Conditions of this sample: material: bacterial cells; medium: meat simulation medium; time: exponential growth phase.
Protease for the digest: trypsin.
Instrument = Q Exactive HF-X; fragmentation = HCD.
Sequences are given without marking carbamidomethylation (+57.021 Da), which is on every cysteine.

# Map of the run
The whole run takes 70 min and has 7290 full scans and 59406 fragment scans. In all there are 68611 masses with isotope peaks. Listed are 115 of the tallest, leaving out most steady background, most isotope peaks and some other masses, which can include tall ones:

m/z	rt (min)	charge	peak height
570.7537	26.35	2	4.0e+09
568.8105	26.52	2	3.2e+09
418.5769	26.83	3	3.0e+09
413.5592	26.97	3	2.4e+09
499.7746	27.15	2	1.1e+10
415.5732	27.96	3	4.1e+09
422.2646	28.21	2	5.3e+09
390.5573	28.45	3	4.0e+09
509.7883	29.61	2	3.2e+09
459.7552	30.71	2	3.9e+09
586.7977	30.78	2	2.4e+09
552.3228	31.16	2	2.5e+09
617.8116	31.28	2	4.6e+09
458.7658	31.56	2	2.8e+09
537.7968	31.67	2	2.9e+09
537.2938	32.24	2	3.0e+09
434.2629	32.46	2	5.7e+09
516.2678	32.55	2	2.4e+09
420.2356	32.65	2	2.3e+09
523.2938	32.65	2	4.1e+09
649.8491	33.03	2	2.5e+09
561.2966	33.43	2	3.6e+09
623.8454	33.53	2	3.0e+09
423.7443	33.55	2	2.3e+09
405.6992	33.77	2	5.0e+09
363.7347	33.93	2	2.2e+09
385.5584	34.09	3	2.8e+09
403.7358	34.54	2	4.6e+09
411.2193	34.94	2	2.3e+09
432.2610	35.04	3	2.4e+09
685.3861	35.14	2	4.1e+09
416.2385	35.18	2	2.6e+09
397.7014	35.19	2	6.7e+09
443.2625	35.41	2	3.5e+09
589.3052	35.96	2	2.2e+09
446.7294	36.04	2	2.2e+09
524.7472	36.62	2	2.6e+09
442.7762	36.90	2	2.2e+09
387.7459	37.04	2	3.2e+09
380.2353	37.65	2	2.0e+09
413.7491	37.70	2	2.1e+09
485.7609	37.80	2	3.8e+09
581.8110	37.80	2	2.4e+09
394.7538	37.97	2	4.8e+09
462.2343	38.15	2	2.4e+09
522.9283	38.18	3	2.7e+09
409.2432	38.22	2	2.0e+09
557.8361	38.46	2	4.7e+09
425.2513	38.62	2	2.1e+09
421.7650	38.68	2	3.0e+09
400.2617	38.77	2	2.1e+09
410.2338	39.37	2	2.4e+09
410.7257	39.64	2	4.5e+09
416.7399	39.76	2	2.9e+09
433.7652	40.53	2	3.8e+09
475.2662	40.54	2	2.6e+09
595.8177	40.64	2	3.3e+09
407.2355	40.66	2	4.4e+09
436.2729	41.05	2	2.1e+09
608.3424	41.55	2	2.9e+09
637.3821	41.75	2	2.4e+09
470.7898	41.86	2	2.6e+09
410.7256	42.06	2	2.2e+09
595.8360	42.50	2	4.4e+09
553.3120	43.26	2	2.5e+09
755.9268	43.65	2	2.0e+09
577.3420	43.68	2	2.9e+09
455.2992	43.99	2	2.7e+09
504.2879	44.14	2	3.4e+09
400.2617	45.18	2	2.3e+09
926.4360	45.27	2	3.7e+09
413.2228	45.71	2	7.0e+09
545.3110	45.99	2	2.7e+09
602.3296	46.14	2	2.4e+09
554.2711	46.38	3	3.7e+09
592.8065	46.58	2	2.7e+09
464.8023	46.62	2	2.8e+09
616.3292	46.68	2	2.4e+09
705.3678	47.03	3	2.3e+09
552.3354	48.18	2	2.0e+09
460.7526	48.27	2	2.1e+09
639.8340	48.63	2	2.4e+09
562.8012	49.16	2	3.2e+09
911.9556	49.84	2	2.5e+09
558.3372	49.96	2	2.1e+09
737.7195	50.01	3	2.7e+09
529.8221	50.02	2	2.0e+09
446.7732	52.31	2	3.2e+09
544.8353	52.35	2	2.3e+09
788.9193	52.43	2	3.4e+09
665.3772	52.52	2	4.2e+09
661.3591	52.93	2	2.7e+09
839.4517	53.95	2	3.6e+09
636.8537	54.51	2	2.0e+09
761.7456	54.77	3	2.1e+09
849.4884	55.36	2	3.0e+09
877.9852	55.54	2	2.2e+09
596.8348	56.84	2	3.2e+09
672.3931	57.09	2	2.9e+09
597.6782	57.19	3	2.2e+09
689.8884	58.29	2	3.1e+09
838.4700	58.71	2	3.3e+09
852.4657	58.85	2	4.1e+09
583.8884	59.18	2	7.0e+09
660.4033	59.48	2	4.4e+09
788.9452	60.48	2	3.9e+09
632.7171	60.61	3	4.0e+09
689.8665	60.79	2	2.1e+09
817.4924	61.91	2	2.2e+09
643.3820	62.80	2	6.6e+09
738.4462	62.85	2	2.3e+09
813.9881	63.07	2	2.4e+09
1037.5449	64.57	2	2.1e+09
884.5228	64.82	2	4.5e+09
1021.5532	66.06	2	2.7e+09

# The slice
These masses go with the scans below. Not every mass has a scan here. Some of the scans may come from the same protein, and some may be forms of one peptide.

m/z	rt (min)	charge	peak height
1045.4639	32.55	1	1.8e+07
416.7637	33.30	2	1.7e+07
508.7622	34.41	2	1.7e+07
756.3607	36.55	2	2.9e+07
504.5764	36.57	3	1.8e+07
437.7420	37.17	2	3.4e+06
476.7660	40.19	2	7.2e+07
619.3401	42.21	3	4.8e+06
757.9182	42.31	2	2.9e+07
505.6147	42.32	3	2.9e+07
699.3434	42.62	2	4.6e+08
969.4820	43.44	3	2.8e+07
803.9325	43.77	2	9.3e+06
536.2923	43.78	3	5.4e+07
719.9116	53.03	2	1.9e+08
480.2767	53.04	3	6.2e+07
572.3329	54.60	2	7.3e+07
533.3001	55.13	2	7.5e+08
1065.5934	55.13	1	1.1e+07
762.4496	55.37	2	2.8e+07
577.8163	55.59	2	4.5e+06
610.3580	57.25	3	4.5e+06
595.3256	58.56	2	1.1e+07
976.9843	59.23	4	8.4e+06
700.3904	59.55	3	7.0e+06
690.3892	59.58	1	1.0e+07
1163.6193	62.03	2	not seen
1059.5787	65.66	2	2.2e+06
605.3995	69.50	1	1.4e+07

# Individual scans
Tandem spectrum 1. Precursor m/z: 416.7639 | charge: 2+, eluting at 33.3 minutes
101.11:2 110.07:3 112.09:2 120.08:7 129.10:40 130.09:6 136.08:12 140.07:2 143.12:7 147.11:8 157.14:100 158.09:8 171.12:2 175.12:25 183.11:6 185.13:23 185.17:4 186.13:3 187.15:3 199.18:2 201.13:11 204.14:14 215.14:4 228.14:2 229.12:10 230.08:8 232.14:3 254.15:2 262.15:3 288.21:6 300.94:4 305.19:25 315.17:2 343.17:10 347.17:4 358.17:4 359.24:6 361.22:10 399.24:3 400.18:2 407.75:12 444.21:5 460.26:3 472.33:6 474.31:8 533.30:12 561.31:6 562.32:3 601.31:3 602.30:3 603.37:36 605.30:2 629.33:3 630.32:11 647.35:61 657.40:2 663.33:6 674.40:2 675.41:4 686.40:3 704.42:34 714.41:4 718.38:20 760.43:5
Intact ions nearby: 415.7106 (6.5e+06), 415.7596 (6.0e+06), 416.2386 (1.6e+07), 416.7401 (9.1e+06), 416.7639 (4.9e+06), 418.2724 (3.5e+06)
Shortlist:
* KTMIALR	99%
What each peak is:
101.11  a1
112.09  imm(R-NH3)
158.09  y1-NH3
175.12  y1
288.21  y2
359.24  y3
472.33  y4
603.37  y5
686.40  y6-H2O
704.42  y6
Likely also present: ALNDLTGK (2+), giving y1 147.11, b2 185.13, y2 204.14, y3 305.19, y5 533.30, y6 647.35, y7 760.43

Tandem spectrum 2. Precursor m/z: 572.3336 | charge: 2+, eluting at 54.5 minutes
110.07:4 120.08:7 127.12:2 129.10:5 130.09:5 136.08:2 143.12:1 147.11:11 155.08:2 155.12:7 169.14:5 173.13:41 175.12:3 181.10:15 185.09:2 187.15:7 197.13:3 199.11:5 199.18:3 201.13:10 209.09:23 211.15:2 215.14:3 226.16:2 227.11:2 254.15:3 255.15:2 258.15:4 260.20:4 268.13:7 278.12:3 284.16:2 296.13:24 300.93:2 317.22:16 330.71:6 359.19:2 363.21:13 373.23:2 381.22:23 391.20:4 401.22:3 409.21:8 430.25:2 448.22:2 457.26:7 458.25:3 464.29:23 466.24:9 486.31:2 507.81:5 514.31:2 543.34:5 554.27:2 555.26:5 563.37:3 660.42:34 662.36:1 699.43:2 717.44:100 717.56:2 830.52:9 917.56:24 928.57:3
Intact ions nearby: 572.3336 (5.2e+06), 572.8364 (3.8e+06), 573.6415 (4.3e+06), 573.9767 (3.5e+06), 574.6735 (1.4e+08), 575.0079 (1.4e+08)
Shortlist:
* EPSLGPVFGLK	99%
What each peak is:
120.08  imm(F)
129.10  y1-H2O
130.09  y1-NH3
147.11  y1
155.08  internal-GP
169.14  internal-PV-CO
173.13  internal-SL-CO
185.09  internal-PS
197.13  internal-PV
199.11  a2
201.13  internal-SL
209.09  b2-H2O
227.11  b2
254.15  internal-GPV
258.15  internal-SLG
260.20  y2
296.13  b3-H2O
317.22  y3
330.71  y6^2
401.22  internal-GPVF
409.21  b4-H2O
464.29  y4
466.24  b5-H2O
507.81  y10^2
514.31  internal-PVFGL
660.42  y6
662.36  b7-H2O
717.44  y7
830.52  y8
917.56  y9

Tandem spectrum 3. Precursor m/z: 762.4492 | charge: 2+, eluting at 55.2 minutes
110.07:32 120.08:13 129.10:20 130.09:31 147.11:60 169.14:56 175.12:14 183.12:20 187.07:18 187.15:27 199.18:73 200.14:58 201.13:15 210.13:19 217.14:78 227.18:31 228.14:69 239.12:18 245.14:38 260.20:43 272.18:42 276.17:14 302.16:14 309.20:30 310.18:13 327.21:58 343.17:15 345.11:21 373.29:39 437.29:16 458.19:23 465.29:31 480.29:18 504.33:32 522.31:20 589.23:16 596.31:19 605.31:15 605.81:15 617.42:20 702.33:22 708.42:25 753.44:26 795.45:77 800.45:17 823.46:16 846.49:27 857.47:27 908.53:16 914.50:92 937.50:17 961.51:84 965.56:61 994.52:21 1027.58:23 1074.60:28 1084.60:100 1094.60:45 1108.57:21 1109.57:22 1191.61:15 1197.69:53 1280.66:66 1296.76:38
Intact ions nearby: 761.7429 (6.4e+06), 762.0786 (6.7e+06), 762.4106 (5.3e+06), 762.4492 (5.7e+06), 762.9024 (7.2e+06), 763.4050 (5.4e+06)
Shortlist:
* QVVIGLGGPFQGVPR	99%
What each peak is:
120.08  imm(F)
175.12  y1
200.14  a2
210.13  b2-H2O
228.14  b2
272.18  y2
309.20  b3-H2O
310.18  b3-NH3
327.21  b3
480.29  b5-NH3
753.44  p-H2O^2
800.45  y7
857.47  y8
914.50  y9
1027.58  y10
1084.60  y11
1197.69  y12
1296.76  y13
Likely also present: IITHPNFNGNTLDNDIMLIK (3+), giving y1 147.11, b2 227.18, y2 260.20, y3 373.29, b4 465.29, y4 504.33, y5 617.42, b7 823.46, y7 846.49, b8 937.50, y8 961.51, b9 994.52, y9 1074.60, b10 1108.57

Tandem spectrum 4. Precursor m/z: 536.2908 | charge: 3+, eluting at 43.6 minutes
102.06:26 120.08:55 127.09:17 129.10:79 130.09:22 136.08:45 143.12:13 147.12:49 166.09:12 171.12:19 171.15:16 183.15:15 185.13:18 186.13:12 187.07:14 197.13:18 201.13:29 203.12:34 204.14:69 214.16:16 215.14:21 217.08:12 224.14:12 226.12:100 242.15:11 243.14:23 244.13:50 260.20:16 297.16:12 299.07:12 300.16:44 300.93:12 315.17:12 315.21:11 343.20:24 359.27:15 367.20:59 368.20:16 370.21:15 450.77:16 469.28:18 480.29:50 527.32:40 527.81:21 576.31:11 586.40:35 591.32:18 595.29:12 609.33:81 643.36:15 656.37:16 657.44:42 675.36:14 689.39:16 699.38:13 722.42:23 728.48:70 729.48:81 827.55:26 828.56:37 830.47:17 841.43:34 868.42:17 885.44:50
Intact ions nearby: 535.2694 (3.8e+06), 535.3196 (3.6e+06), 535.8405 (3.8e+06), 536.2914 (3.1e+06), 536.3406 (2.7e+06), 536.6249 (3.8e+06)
Shortlist:
* KVGLEENDLELYGK	99%
What each peak is:
102.06  imm(E)
129.10  y1-H2O
130.09  y1-NH3
136.08  imm(Y)
147.12  y1
186.13  y2-H2O
204.14  y2
300.16  internal-GLE
367.20  y3
480.29  y4
591.32  y5-H2O
609.33  y5
656.37  b6
722.42  y6
868.42  b8-NH3
885.44  b8
Likely also present: GSVVAAGAVVIK (2+), giving b3 244.13, y2 260.20, b4 343.20, y3 359.27, y6 586.40, y8 728.48, y9 827.55

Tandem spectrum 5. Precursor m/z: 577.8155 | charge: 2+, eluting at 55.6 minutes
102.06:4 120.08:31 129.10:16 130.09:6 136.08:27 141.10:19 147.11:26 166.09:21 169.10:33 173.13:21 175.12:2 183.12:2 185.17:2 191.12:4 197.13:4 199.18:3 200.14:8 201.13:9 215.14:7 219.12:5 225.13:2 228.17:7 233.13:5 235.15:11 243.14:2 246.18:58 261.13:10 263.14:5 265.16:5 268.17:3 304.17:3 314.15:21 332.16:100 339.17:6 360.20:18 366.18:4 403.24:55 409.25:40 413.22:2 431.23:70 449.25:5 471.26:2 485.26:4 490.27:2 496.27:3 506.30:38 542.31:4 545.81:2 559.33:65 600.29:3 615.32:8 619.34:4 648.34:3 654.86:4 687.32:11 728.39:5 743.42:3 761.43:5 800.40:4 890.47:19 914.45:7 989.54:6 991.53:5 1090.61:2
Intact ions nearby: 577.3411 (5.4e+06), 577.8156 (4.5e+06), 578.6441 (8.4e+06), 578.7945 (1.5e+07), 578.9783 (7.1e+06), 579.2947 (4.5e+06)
Shortlist:
* KGIYEGLEVF	65%
What each peak is:
102.06  imm(E)
120.08  imm(F)
136.08  imm(Y)
166.09  y1
169.10  b2-NH3
265.16  y2
648.34  b6
743.42  b7-H2O
761.43  b7
890.47  b8
989.54  b9

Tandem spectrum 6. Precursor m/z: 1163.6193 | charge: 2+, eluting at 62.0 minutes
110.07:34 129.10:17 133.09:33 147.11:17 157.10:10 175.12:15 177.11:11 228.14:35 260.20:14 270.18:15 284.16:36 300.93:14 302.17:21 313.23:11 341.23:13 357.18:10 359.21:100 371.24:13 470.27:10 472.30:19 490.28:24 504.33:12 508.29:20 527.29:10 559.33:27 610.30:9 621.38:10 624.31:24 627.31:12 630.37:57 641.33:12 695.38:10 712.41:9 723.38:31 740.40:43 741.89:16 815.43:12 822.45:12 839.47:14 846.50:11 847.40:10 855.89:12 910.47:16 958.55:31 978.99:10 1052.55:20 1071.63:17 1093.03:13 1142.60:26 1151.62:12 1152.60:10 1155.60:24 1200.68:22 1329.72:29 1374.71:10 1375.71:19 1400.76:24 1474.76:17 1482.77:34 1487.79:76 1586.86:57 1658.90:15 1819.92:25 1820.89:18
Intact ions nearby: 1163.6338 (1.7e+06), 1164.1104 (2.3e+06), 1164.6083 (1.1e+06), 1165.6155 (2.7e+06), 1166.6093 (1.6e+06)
Shortlist:
* AHSIIVLAEGVMSGPAFAAELDK	60%
What each peak is:
110.07  imm(H)
147.11  y1
610.30  y12-NH3^2
621.38  b6

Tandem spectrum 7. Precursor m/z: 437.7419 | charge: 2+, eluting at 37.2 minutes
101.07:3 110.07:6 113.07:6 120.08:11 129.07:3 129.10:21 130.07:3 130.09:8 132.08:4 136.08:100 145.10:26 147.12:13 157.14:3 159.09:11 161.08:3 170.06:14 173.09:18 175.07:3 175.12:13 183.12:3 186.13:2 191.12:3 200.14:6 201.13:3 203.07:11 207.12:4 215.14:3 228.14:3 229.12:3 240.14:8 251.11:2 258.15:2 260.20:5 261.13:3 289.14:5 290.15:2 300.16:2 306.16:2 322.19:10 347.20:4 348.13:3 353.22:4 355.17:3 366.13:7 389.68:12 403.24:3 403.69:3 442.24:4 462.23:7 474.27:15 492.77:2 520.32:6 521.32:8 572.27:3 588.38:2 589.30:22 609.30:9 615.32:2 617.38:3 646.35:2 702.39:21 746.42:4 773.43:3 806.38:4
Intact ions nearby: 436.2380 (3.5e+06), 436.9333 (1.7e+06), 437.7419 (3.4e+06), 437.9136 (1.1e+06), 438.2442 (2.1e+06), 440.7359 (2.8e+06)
Shortlist:
* TALDAIDR	99%
What each peak is:
145.10  a2
173.09  b2
175.12  y1
290.15  y2
300.16  internal-ALD
403.24  y3
474.27  y4
572.27  y5-NH3
589.30  y5
702.39  y6
773.43  y7

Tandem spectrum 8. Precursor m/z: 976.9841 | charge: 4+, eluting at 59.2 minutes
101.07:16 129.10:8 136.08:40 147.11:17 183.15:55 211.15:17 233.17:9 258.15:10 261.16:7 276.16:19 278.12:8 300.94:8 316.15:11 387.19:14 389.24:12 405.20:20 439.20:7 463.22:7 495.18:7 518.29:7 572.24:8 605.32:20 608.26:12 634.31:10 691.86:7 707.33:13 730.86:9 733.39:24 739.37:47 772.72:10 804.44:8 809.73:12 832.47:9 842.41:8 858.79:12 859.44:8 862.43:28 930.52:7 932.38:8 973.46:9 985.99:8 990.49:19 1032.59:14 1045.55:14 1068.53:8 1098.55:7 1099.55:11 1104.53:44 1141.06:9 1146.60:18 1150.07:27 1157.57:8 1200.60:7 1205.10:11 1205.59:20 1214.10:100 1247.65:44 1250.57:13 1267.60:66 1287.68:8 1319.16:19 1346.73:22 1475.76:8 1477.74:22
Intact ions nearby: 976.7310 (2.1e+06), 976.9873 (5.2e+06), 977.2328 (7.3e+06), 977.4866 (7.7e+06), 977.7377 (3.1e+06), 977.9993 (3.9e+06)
Shortlist:
* GGN(+0.98)GGLDLADKVVNAIDEHTGTYQPIYDQEQSIEEK	80%
What each peak is:
101.07  imm(Q)
129.10  y1-H2O
136.08  imm(Y)
147.11  y1
183.15  internal-PI-CO
211.15  internal-PI
258.15  y2-H2O
276.16  y2
387.19  y3-H2O
405.20  y3
439.20  b6-H2O
518.29  y4
572.24  b7
605.32  y5
691.86  b15^2
730.86  y12-H2O^2
733.39  y6
809.73  b24^3
862.43  y7
973.46  y8-NH3
990.49  y8
1068.53  b22^2
1141.06  b23-H2O^2
1150.07  b23^2
1205.10  b24-H2O^2
1205.59  b24-NH3^2
1214.10  b24^2
1250.57  y10-H2O
1319.16  b26^2

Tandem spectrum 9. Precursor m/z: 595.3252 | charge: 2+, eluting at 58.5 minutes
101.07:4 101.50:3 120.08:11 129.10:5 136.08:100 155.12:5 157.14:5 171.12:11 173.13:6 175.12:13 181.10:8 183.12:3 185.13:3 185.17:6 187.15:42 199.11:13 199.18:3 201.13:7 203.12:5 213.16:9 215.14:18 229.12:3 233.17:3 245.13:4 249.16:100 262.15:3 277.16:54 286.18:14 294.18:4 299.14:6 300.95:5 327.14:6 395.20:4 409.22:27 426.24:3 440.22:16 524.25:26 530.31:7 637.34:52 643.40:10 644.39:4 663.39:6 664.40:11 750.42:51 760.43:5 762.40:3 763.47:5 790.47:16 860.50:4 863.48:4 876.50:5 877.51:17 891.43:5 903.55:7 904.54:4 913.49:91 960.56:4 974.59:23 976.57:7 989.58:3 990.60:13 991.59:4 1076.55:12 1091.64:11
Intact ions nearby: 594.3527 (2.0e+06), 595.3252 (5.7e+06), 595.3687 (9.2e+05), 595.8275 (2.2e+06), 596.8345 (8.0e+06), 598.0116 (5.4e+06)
Shortlist:
* LYYLLDFSR	99%
What each peak is:
120.08  imm(F)
136.08  imm(Y)
175.12  y1
201.13  internal-LD-CO
229.12  internal-LD
245.13  y2-NH3
249.16  a2
262.15  y2
277.16  b2
299.14  internal-YY-CO
327.14  internal-YY
409.22  y3
440.22  b3
524.25  y4
637.34  y5
750.42  y6
913.49  y7
1076.55  y8

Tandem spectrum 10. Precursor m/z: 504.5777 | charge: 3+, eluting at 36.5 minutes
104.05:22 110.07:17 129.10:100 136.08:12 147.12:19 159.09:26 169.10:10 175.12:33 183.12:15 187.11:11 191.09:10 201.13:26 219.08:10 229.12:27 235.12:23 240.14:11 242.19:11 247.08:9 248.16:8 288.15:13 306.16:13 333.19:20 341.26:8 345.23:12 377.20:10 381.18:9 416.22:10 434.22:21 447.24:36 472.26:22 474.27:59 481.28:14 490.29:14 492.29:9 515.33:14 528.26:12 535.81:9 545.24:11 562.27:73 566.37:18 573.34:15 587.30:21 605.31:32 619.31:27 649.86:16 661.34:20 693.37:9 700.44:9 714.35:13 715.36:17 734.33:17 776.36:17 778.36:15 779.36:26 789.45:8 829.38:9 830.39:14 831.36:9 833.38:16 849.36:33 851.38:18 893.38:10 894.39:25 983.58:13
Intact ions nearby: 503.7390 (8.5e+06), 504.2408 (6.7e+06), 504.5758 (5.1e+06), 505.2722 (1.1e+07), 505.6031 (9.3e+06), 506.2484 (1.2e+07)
Shortlist:
* HPAALDMDVDNTGR	99%
What each peak is:
104.05  imm(M)
110.07  imm(H)
175.12  y1
235.12  b2
240.14  internal-PAA
288.15  b3-H2O
306.16  b3
333.19  y3
377.20  b4
447.24  y4
490.29  b5
545.24  y5-NH3
562.27  y5
587.30  b6-H2O
605.31  b6
661.34  y6
776.36  y7
833.38  b8-H2O
851.38  b8
Likely also present: IDSYFM(+15.99)SK (2+), giving y1 147.12, b2 229.12, y3 381.18, y4 528.26, y6 778.36, y7 893.38

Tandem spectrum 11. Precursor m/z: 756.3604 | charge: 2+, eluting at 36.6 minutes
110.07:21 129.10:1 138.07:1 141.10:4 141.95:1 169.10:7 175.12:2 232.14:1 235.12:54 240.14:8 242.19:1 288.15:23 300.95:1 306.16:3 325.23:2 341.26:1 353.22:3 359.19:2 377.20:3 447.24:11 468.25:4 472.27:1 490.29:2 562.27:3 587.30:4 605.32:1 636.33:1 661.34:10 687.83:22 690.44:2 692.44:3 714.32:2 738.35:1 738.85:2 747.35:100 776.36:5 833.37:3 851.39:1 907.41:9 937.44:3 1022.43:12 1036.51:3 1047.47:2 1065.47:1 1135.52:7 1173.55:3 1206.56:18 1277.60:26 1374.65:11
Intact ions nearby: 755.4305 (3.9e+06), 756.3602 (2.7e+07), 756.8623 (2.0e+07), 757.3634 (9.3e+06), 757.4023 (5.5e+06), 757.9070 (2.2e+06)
The same neutral mass as scan 10, at another charge and at about the same time. The peaks in common include scan 10's b5, b6, b8, y1, y4, y5, y6 and y7.
Shortlist:
* HPAALDMDVDNTGR	99%
What each peak is:
110.07  imm(H)
141.10  internal-PA-CO
169.10  internal-PA
175.12  y1
232.14  y2
235.12  b2
240.14  internal-PAA
288.15  b3-H2O
306.16  b3
353.22  internal-PAAL
359.19  b4-H2O
377.20  b4
447.24  y4
468.25  internal-PAALD
472.27  b5-H2O
490.29  b5
562.27  y5
605.32  b6
661.34  y6
687.83  y13^2
747.35  p-H2O^2
776.36  y7
833.37  b8-H2O
851.39  b8
907.41  y8
1022.43  y9
1047.47  b10-H2O
1065.47  b10
1135.52  y10
1206.56  y11
1277.60  y12
1374.65  y13

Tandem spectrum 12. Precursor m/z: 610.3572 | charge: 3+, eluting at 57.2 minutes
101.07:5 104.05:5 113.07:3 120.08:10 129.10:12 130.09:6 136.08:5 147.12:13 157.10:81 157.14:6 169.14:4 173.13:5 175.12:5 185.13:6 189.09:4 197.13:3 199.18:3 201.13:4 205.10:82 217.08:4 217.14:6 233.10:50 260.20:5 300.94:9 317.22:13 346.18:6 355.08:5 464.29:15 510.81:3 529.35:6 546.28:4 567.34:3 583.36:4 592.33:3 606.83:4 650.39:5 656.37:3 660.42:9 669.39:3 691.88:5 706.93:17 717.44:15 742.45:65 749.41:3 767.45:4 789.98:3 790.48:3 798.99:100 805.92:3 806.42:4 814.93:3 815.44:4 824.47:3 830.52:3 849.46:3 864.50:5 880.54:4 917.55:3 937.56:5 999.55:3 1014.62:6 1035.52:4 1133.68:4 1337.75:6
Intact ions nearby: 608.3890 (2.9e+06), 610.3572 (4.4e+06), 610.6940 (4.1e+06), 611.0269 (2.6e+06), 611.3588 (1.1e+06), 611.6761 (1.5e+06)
Compared with scan 2, this peptide measures about 685.40 Da heavier. Shared peaks include that scan's y1, y2, y3, y4, y6, y7, y8 and y9.
Shortlist:
* TMIALREPSLGPVFGLK	99%
What each peak is:
104.05  imm(M)
120.08  imm(F)
129.10  y1-H2O
130.09  y1-NH3
147.12  y1
157.14  internal-IA-CO
169.14  internal-PV-CO
173.13  internal-SL-CO
185.13  internal-IA
197.13  internal-PV
201.13  internal-SL
205.10  a2
233.10  b2
260.20  y2
317.22  y3
346.18  b3
464.29  y4
650.39  y12^2
660.42  y6
706.93  y13^2
717.44  y7
742.45  y14^2
789.98  y15-H2O^2
790.48  y15-NH3^2
798.99  y15^2
830.52  y8
864.50  y16^2
917.55  y9
999.55  b9
1014.62  y10

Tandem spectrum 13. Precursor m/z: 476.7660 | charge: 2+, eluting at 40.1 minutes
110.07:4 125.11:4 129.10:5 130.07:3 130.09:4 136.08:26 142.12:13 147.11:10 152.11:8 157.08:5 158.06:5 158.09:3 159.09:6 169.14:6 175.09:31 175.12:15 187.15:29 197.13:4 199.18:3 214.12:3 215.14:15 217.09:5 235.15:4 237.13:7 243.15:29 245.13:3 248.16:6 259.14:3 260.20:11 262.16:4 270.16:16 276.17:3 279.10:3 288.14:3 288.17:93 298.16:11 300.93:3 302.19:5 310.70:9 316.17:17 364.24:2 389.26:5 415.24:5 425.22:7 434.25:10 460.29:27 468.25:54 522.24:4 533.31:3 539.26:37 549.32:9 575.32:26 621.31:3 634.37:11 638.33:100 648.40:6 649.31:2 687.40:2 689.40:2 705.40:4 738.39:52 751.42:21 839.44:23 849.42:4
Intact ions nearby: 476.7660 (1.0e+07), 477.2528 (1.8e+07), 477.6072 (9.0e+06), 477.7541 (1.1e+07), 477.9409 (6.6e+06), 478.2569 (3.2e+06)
Shortlist:
* LTYDALTR	99%
What each peak is:
136.08  imm(Y)
158.09  y1-NH3
175.12  y1
187.15  a2
197.13  b2-H2O
215.14  b2
259.14  y2-NH3
276.17  y2
389.26  y3
460.29  y4
468.25  p-NH3^2
575.32  y5
738.39  y6
839.44  y7

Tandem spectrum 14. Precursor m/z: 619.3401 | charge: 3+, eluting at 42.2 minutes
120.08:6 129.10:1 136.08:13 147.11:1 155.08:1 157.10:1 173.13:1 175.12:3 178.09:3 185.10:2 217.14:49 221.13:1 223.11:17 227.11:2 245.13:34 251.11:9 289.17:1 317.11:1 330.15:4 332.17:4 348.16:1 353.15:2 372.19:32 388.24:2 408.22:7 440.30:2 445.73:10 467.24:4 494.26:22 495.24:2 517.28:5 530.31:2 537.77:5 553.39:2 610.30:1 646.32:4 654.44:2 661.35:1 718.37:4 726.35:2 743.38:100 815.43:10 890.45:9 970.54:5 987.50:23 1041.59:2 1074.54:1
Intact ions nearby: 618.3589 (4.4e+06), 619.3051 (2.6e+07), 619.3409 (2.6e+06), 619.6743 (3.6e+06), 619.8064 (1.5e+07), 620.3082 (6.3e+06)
Shortlist:
* RIAVLTSGGDAPGMNAAVR	90%
What each peak is:
175.12  y1
408.22  y8^2
440.30  b4
530.31  y5
553.39  b5
654.44  b6
661.35  y6
718.37  y7
815.43  y8
970.54  b10
1041.59  b11
Likely also present: YSPFPEEVNR (2+), giving b2 251.11, y2 289.17, b3 348.16, y3 388.24, y4 517.28, y5 646.32, y6 743.38, y7 890.45, y8 987.50, y9 1074.54

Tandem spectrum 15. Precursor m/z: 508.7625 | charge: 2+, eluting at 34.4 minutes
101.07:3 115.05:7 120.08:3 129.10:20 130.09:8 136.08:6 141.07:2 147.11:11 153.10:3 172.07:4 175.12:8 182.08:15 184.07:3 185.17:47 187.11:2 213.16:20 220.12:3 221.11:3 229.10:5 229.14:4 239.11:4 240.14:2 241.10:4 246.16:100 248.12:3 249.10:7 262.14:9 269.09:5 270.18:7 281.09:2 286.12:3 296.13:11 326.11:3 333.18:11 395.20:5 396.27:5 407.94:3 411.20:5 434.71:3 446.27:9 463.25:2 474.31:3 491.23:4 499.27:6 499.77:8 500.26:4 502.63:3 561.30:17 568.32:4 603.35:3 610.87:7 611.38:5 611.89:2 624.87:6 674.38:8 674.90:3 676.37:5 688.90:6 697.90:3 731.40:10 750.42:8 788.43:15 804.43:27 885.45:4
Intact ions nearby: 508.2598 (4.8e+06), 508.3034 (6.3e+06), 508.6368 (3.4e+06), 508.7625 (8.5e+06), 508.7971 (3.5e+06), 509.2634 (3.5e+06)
Shortlist:
* GGNGGLDLADK	99%
What each peak is:
115.05  b2
129.10  y1-H2O
130.09  y1-NH3
147.11  y1
229.10  b3
262.14  y2
269.09  b4-NH3
286.12  b4
326.11  b5-NH3
333.18  y3
446.27  y4
561.30  y5
674.38  y6
731.40  y7
788.43  y8
885.45  y9-NH3

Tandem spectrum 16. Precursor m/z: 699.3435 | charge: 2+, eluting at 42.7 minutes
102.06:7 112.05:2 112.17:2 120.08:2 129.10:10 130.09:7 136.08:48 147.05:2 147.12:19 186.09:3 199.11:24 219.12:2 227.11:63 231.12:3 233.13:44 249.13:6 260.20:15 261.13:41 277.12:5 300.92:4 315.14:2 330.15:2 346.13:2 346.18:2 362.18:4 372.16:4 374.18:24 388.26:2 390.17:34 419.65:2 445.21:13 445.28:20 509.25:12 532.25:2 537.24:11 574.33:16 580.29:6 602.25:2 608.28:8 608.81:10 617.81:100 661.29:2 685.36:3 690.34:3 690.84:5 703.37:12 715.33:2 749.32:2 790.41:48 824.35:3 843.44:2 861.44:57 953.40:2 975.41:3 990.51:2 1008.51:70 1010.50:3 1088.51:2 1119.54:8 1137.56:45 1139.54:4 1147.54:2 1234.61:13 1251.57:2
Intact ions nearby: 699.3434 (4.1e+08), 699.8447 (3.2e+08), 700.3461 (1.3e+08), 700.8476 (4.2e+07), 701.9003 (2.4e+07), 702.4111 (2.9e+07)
Shortlist:
* YPEFASEEGQLK	99%
What each peak is:
102.06  imm(E)
120.08  imm(F)
129.10  y1-H2O
130.09  y1-NH3
136.08  imm(Y)
147.12  y1
186.09  internal-GQ
199.11  internal-PE-CO
219.12  internal-FA
227.11  internal-PE
233.13  a2
249.13  internal-EF-CO
260.20  y2
261.13  b2
277.12  internal-EF
315.14  internal-EGQ
362.18  a3
372.16  b3-H2O
374.18  internal-PEF
388.26  y3
390.17  b3
445.21  internal-PEFA
445.28  y4
509.25  a4
532.25  internal-PEFAS
537.24  b4
574.33  y5
580.29  a5
608.28  b5
608.81  y11-H2O^2
617.81  y11^2
661.29  internal-PEFASE
685.36  y6-H2O
690.34  p-H2O^2
690.84  p-H2O^2 isotope
703.37  y6
790.41  y7
824.35  b7
843.44  y8-H2O
861.44  y8
953.40  b8
990.51  y9-H2O
1008.51  y9
1119.54  y10-H2O
1137.56  y10
1234.61  y11
1251.57  b11

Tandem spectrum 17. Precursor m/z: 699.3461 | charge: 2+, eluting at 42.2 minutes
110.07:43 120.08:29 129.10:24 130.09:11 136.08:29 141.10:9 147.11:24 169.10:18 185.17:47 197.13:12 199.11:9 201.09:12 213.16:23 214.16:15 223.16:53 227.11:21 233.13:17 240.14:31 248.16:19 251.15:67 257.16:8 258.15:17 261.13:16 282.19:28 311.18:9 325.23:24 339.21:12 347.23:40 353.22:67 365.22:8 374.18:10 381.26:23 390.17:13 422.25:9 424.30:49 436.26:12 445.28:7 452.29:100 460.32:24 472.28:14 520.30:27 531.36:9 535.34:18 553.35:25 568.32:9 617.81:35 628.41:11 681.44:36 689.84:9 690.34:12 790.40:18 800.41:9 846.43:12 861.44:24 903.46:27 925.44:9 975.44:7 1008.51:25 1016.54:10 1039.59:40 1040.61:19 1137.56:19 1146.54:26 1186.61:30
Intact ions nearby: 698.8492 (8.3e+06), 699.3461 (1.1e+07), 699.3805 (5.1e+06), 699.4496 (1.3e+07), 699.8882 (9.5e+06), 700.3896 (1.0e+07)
Same precursor as scan 16 and at about the same time. Shared peaks include scan 16's b3, y1, y4, y7, y8, y9, y10 and y11^2.
Shortlist:
* YPEFASEEGQLK	95%
What each peak is:
120.08  imm(F)
129.10  y1-H2O
130.09  y1-NH3
136.08  imm(Y)
147.11  y1
233.13  a2
261.13  b2
390.17  b3
445.28  y4
617.81  y11^2
690.34  p-H2O^2
790.40  y7
861.44  y8
1008.51  y9
1137.56  y10

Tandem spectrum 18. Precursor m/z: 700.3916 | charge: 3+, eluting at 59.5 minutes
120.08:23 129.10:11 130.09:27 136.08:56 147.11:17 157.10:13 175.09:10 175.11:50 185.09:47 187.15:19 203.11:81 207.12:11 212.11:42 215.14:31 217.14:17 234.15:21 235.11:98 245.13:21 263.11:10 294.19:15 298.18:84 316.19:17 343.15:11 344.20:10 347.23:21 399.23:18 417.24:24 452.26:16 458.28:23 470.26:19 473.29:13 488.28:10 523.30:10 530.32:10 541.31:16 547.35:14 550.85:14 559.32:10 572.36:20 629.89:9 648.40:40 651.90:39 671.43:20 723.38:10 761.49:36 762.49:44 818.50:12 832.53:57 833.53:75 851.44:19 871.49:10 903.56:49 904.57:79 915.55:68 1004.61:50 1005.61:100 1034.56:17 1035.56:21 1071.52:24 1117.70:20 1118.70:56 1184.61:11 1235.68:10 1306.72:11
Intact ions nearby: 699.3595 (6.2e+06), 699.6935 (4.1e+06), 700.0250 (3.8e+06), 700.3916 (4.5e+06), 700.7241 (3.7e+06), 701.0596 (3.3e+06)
Shortlist:
* HIETIEQYGLPFVVAINR	90%
What each peak is:
120.08  imm(F)
136.08  imm(Y)
458.28  y8^2
473.29  y4
572.36  y5
671.43  y6
723.38  b6
818.50  y7
851.44  b7
915.55  y8
1071.52  b9
1184.61  b10

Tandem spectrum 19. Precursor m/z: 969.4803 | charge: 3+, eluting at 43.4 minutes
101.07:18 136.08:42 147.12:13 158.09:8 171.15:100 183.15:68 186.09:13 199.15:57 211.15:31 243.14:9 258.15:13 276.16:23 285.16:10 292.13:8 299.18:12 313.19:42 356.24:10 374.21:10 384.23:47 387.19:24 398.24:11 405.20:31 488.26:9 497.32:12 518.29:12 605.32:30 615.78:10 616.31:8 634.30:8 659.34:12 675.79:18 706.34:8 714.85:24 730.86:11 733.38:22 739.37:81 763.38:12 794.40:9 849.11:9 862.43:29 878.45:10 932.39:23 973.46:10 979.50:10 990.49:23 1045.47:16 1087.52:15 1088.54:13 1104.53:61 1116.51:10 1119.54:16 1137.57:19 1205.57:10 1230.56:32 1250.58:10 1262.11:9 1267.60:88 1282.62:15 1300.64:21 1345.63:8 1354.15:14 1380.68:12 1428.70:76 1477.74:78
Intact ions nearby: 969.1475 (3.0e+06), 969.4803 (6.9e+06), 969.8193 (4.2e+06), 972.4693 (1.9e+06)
Shortlist:
* VVNAIDEHTGTYQPIYNQEQSIEEK as its M+1 isotope	90%
What each peak is:
101.07  imm(Q)
136.08  imm(Y)
147.12  y1
158.09  internal-NA-CO
171.15  a2
183.15  internal-PI-CO
186.09  internal-NA
199.15  b2
211.15  internal-PI
243.14  internal-IE
258.15  y2-H2O
276.16  y2
285.16  internal-VNA
292.13  internal-YQ
299.18  internal-NAI
313.19  b3
356.24  a4
374.21  internal-PIY
384.23  b4
387.19  y3-H2O
398.24  internal-VNAI
405.20  y3
488.26  internal-PIYN
497.32  b5
518.29  y4
605.32  y5
634.30  y10^2
706.34  b13-NH3^2
714.85  b13^2
730.86  y12-NH3^2
733.38  y6
739.37  y12^2
763.38  b14^2
794.40  y13-H2O^2
862.43  y7
878.45  b8
973.46  y8-NH3
979.50  b9
990.49  y8
1104.53  y9
1137.57  b11
1250.58  y10-NH3
1267.60  y10
1282.62  b12-H2O
1300.64  b12
1345.63  y23-NH3^2
1354.15  y23^2
1380.68  y11
1428.70  b13
1477.74  y12

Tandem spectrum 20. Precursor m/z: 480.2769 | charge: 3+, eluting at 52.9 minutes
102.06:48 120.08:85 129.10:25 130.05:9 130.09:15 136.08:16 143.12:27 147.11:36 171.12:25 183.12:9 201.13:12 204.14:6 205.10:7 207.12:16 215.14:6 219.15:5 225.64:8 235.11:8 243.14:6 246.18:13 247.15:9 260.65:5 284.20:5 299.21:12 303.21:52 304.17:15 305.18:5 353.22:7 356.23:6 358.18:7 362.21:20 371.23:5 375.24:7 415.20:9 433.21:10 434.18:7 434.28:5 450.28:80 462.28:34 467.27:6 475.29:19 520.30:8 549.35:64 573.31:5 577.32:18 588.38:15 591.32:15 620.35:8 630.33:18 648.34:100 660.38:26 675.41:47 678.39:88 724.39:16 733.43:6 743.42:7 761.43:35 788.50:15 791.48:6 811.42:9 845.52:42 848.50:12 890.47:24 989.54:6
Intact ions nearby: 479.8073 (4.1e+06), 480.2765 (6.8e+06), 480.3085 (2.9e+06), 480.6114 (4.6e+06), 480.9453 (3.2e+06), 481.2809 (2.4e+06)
Shortlist:
* KGIYEGLEVFGVK	99%
What each peak is:
102.06  imm(E)
120.08  imm(F)
129.10  y1-H2O
130.09  y1-NH3
136.08  imm(Y)
147.11  y1
205.10  internal-FG
215.14  internal-LE-CO
219.15  internal-VF-CO
225.64  y4^2
243.14  internal-LE
246.18  y2
247.15  internal-VF
299.21  b3
303.21  y3
304.17  internal-VFG
433.21  internal-EVFG
434.28  a4
450.28  y4
462.28  b4
549.35  y5
573.31  b5-H2O
591.32  b5
620.35  a6
630.33  b6-H2O
648.34  b6
660.38  y6-H2O
678.39  y6
733.43  a7
743.42  b7-H2O
761.43  b7
791.48  y7
848.50  y8
890.47  b8
989.54  b9
Likely also present: LGISLLGTGK (2+), giving b2 171.12, y2 204.14, b3 284.20, y4 362.21, b4 371.23, y5 475.29, y6 588.38, y7 675.41, y8 788.50, y9 845.52

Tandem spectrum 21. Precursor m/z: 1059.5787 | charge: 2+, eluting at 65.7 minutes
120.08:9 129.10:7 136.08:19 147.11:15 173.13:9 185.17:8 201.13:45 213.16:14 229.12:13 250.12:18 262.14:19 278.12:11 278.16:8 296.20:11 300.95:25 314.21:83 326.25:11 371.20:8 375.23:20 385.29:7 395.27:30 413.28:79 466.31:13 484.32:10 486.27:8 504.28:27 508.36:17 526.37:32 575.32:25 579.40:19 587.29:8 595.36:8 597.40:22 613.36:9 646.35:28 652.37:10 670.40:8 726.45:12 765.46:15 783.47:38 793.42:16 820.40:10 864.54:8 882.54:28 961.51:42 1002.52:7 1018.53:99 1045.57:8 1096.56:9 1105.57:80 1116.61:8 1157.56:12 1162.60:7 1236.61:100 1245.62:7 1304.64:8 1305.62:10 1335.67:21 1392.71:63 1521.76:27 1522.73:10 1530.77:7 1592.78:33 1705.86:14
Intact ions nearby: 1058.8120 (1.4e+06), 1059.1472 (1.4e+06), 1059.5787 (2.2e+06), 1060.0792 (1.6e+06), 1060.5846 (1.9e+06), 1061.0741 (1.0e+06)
Shortlist:
* SIIVLAEGVMSGPAFAAELDK	99%
What each peak is:
120.08  imm(F)
129.10  y1-H2O
147.11  y1
173.13  a2
185.17  internal-IV-CO
201.13  b2
213.16  internal-IV
229.12  internal-LD
262.14  y2
296.20  b3-H2O
314.21  b3
326.25  internal-IIV
371.20  internal-LAEG
375.23  y3
395.27  b4-H2O
413.28  b4
504.28  y4
508.36  b5-H2O
526.37  b5
575.32  y5
579.40  b6-H2O
587.29  internal-PAFAAE
597.40  b6
646.35  y6
726.45  b7
765.46  b8-H2O
783.47  b8
793.42  y7
864.54  b9-H2O
882.54  b9
961.51  y9
1018.53  y10
1105.57  y11
1236.61  y12
1335.67  y13
1392.71  y14
1521.76  y15
1592.78  y16
1705.86  y17

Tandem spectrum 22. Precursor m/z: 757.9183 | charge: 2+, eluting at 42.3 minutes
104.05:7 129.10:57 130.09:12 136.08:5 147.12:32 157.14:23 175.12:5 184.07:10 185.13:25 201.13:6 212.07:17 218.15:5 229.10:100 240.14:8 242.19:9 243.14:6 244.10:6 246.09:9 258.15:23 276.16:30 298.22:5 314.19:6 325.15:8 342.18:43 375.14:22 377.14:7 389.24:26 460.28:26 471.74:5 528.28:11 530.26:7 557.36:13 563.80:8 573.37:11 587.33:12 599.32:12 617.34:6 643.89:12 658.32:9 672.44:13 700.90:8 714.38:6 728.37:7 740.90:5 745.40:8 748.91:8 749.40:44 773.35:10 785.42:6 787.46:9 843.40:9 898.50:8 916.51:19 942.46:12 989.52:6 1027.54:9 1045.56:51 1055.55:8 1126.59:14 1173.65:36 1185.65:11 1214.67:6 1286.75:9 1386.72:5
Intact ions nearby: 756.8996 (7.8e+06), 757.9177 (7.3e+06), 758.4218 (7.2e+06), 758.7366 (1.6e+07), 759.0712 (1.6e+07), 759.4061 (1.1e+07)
Shortlist:
* NNLKEEDVLALEK	99%
What each peak is:
129.10  y1-H2O
130.09  y1-NH3
147.12  y1
157.14  internal-LA-CO
185.13  internal-LA
212.07  b2-NH3
229.10  b2
242.19  internal-LK
243.14  internal-LE
258.15  y2-H2O
276.16  y2
298.22  internal-LAL
314.19  a3
325.15  b3-NH3
342.18  b3
389.24  y3
460.28  y4
471.74  b8^2
528.28  b9^2
563.80  b10^2
573.37  y5
587.33  y10^2
599.32  b5
672.44  y6
700.90  y12^2
728.37  b6
748.91  p-H2O^2
749.40  p-NH3^2
787.46  y7
843.40  b7
898.50  y8-H2O
916.51  y8
942.46  b8
1027.54  y9-H2O
1045.56  y9
1055.55  b9
1126.59  b10
1173.65  y10

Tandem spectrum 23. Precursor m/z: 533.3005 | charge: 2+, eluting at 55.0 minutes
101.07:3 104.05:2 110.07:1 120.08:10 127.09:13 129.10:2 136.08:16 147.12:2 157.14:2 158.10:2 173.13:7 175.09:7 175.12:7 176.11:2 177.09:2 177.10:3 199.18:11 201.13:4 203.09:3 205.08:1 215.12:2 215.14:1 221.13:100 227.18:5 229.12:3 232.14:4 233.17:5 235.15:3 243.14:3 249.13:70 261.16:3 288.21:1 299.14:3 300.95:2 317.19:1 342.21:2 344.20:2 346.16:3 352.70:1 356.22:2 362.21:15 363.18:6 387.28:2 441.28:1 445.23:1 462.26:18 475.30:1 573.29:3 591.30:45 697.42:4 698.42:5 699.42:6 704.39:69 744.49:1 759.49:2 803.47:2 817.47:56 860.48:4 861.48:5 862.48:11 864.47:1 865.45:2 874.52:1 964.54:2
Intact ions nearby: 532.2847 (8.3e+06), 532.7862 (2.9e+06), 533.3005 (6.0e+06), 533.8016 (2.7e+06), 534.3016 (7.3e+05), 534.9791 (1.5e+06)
Shortlist:
* TFIIEVMGR	99%
What each peak is:
104.05  imm(M)
120.08  imm(F)
158.10  y1-NH3
175.12  y1
199.18  internal-II-CO
201.13  internal-EV-CO
215.12  y2-NH3
215.14  internal-IE-CO
221.13  a2
227.18  internal-II
229.12  internal-EV
232.14  y2
233.17  internal-FI-CO
243.14  internal-IE
249.13  b2
261.16  internal-FI
342.21  internal-IEV
344.20  b3-H2O
346.16  y3-NH3
352.70  y6^2
356.22  internal-IIE
362.21  b3
363.18  y3
445.23  y4-NH3
462.26  y4
475.30  b4
573.29  y5-H2O
591.30  y5
704.39  y6
817.47  y7
964.54  y8

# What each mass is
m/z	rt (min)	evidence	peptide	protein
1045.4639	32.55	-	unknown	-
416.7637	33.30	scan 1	KTMIALR	fhs
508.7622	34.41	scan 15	GGNGGLDLADK	fhs
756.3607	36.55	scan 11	HPAALDMDVDNTGR	fhs
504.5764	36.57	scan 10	HPAALDMDVDNTGR	fhs
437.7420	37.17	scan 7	TALDAIDR	pfkA
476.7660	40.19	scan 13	LTYDALTR	fhs
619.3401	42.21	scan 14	RIAVLTSGGDAPGMNAAVR	pfkA
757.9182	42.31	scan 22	NNLKEEDVLALEK	fhs
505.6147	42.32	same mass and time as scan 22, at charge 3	NNLKEEDVLALEK	fhs
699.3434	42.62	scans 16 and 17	YPEFASEEGQLK	pfkA
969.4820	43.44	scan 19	VVNAIDEHTGTYQPIYNQEQSIEEK as its M+1 isotope	a variant or close relative of fhs
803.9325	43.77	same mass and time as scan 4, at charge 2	KVGLEENDLELYGK	fhs
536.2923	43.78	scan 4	KVGLEENDLELYGK	fhs
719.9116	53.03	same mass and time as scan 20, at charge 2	KGIYEGLEVFGVK	pfkA
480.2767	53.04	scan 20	KGIYEGLEVFGVK	pfkA
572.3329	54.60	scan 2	EPSLGPVFGLK	fhs
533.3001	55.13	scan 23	TFIIEVMGR	pfkA
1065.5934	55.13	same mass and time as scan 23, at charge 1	TFIIEVMGR	pfkA
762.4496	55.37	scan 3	QVVIGLGGPFQGVPR	fhs
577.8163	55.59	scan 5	KGIYEGLEVF (uncertain)	pfkA, if the peptide is right
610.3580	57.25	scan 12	TMIALREPSLGPVFGLK	fhs
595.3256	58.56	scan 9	LYYLLDFSR	recO
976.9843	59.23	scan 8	GGN(+0.98)GGLDLADKVVNAIDEHTGTYQPIYDQEQSIEEK (uncertain)	fhs, if the peptide is right
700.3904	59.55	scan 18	HIETIEQYGLPFVVAINR	fhs
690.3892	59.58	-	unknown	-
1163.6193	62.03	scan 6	AHSIIVLAEGVMSGPAFAAELDK (uncertain)	pfkA, if the peptide is right
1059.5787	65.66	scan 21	SIIVLAEGVMSGPAFAAELDK	pfkA
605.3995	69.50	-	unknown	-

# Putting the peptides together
- Scans 1, 2, 3, 4, 10, 11, 12, 13, 15, 18, 19 and 22: 11 peptides of Formate--tetrahydrofolate ligase (fhs, A0A2X0RNJ5) or of its close relatives. Scan 8 may belong here too.
- Scans 7, 14, 16, 17, 20, 21 and 23: 6 peptides of ATP-dependent 6-phosphofructokinase (pfkA, A0A1D2KC71). These scans cover residues 3-21, 26-38, 73-84, 145-152, 163-171 and 216-236 of its 319 residues. Scans 5 and 6 may belong here too.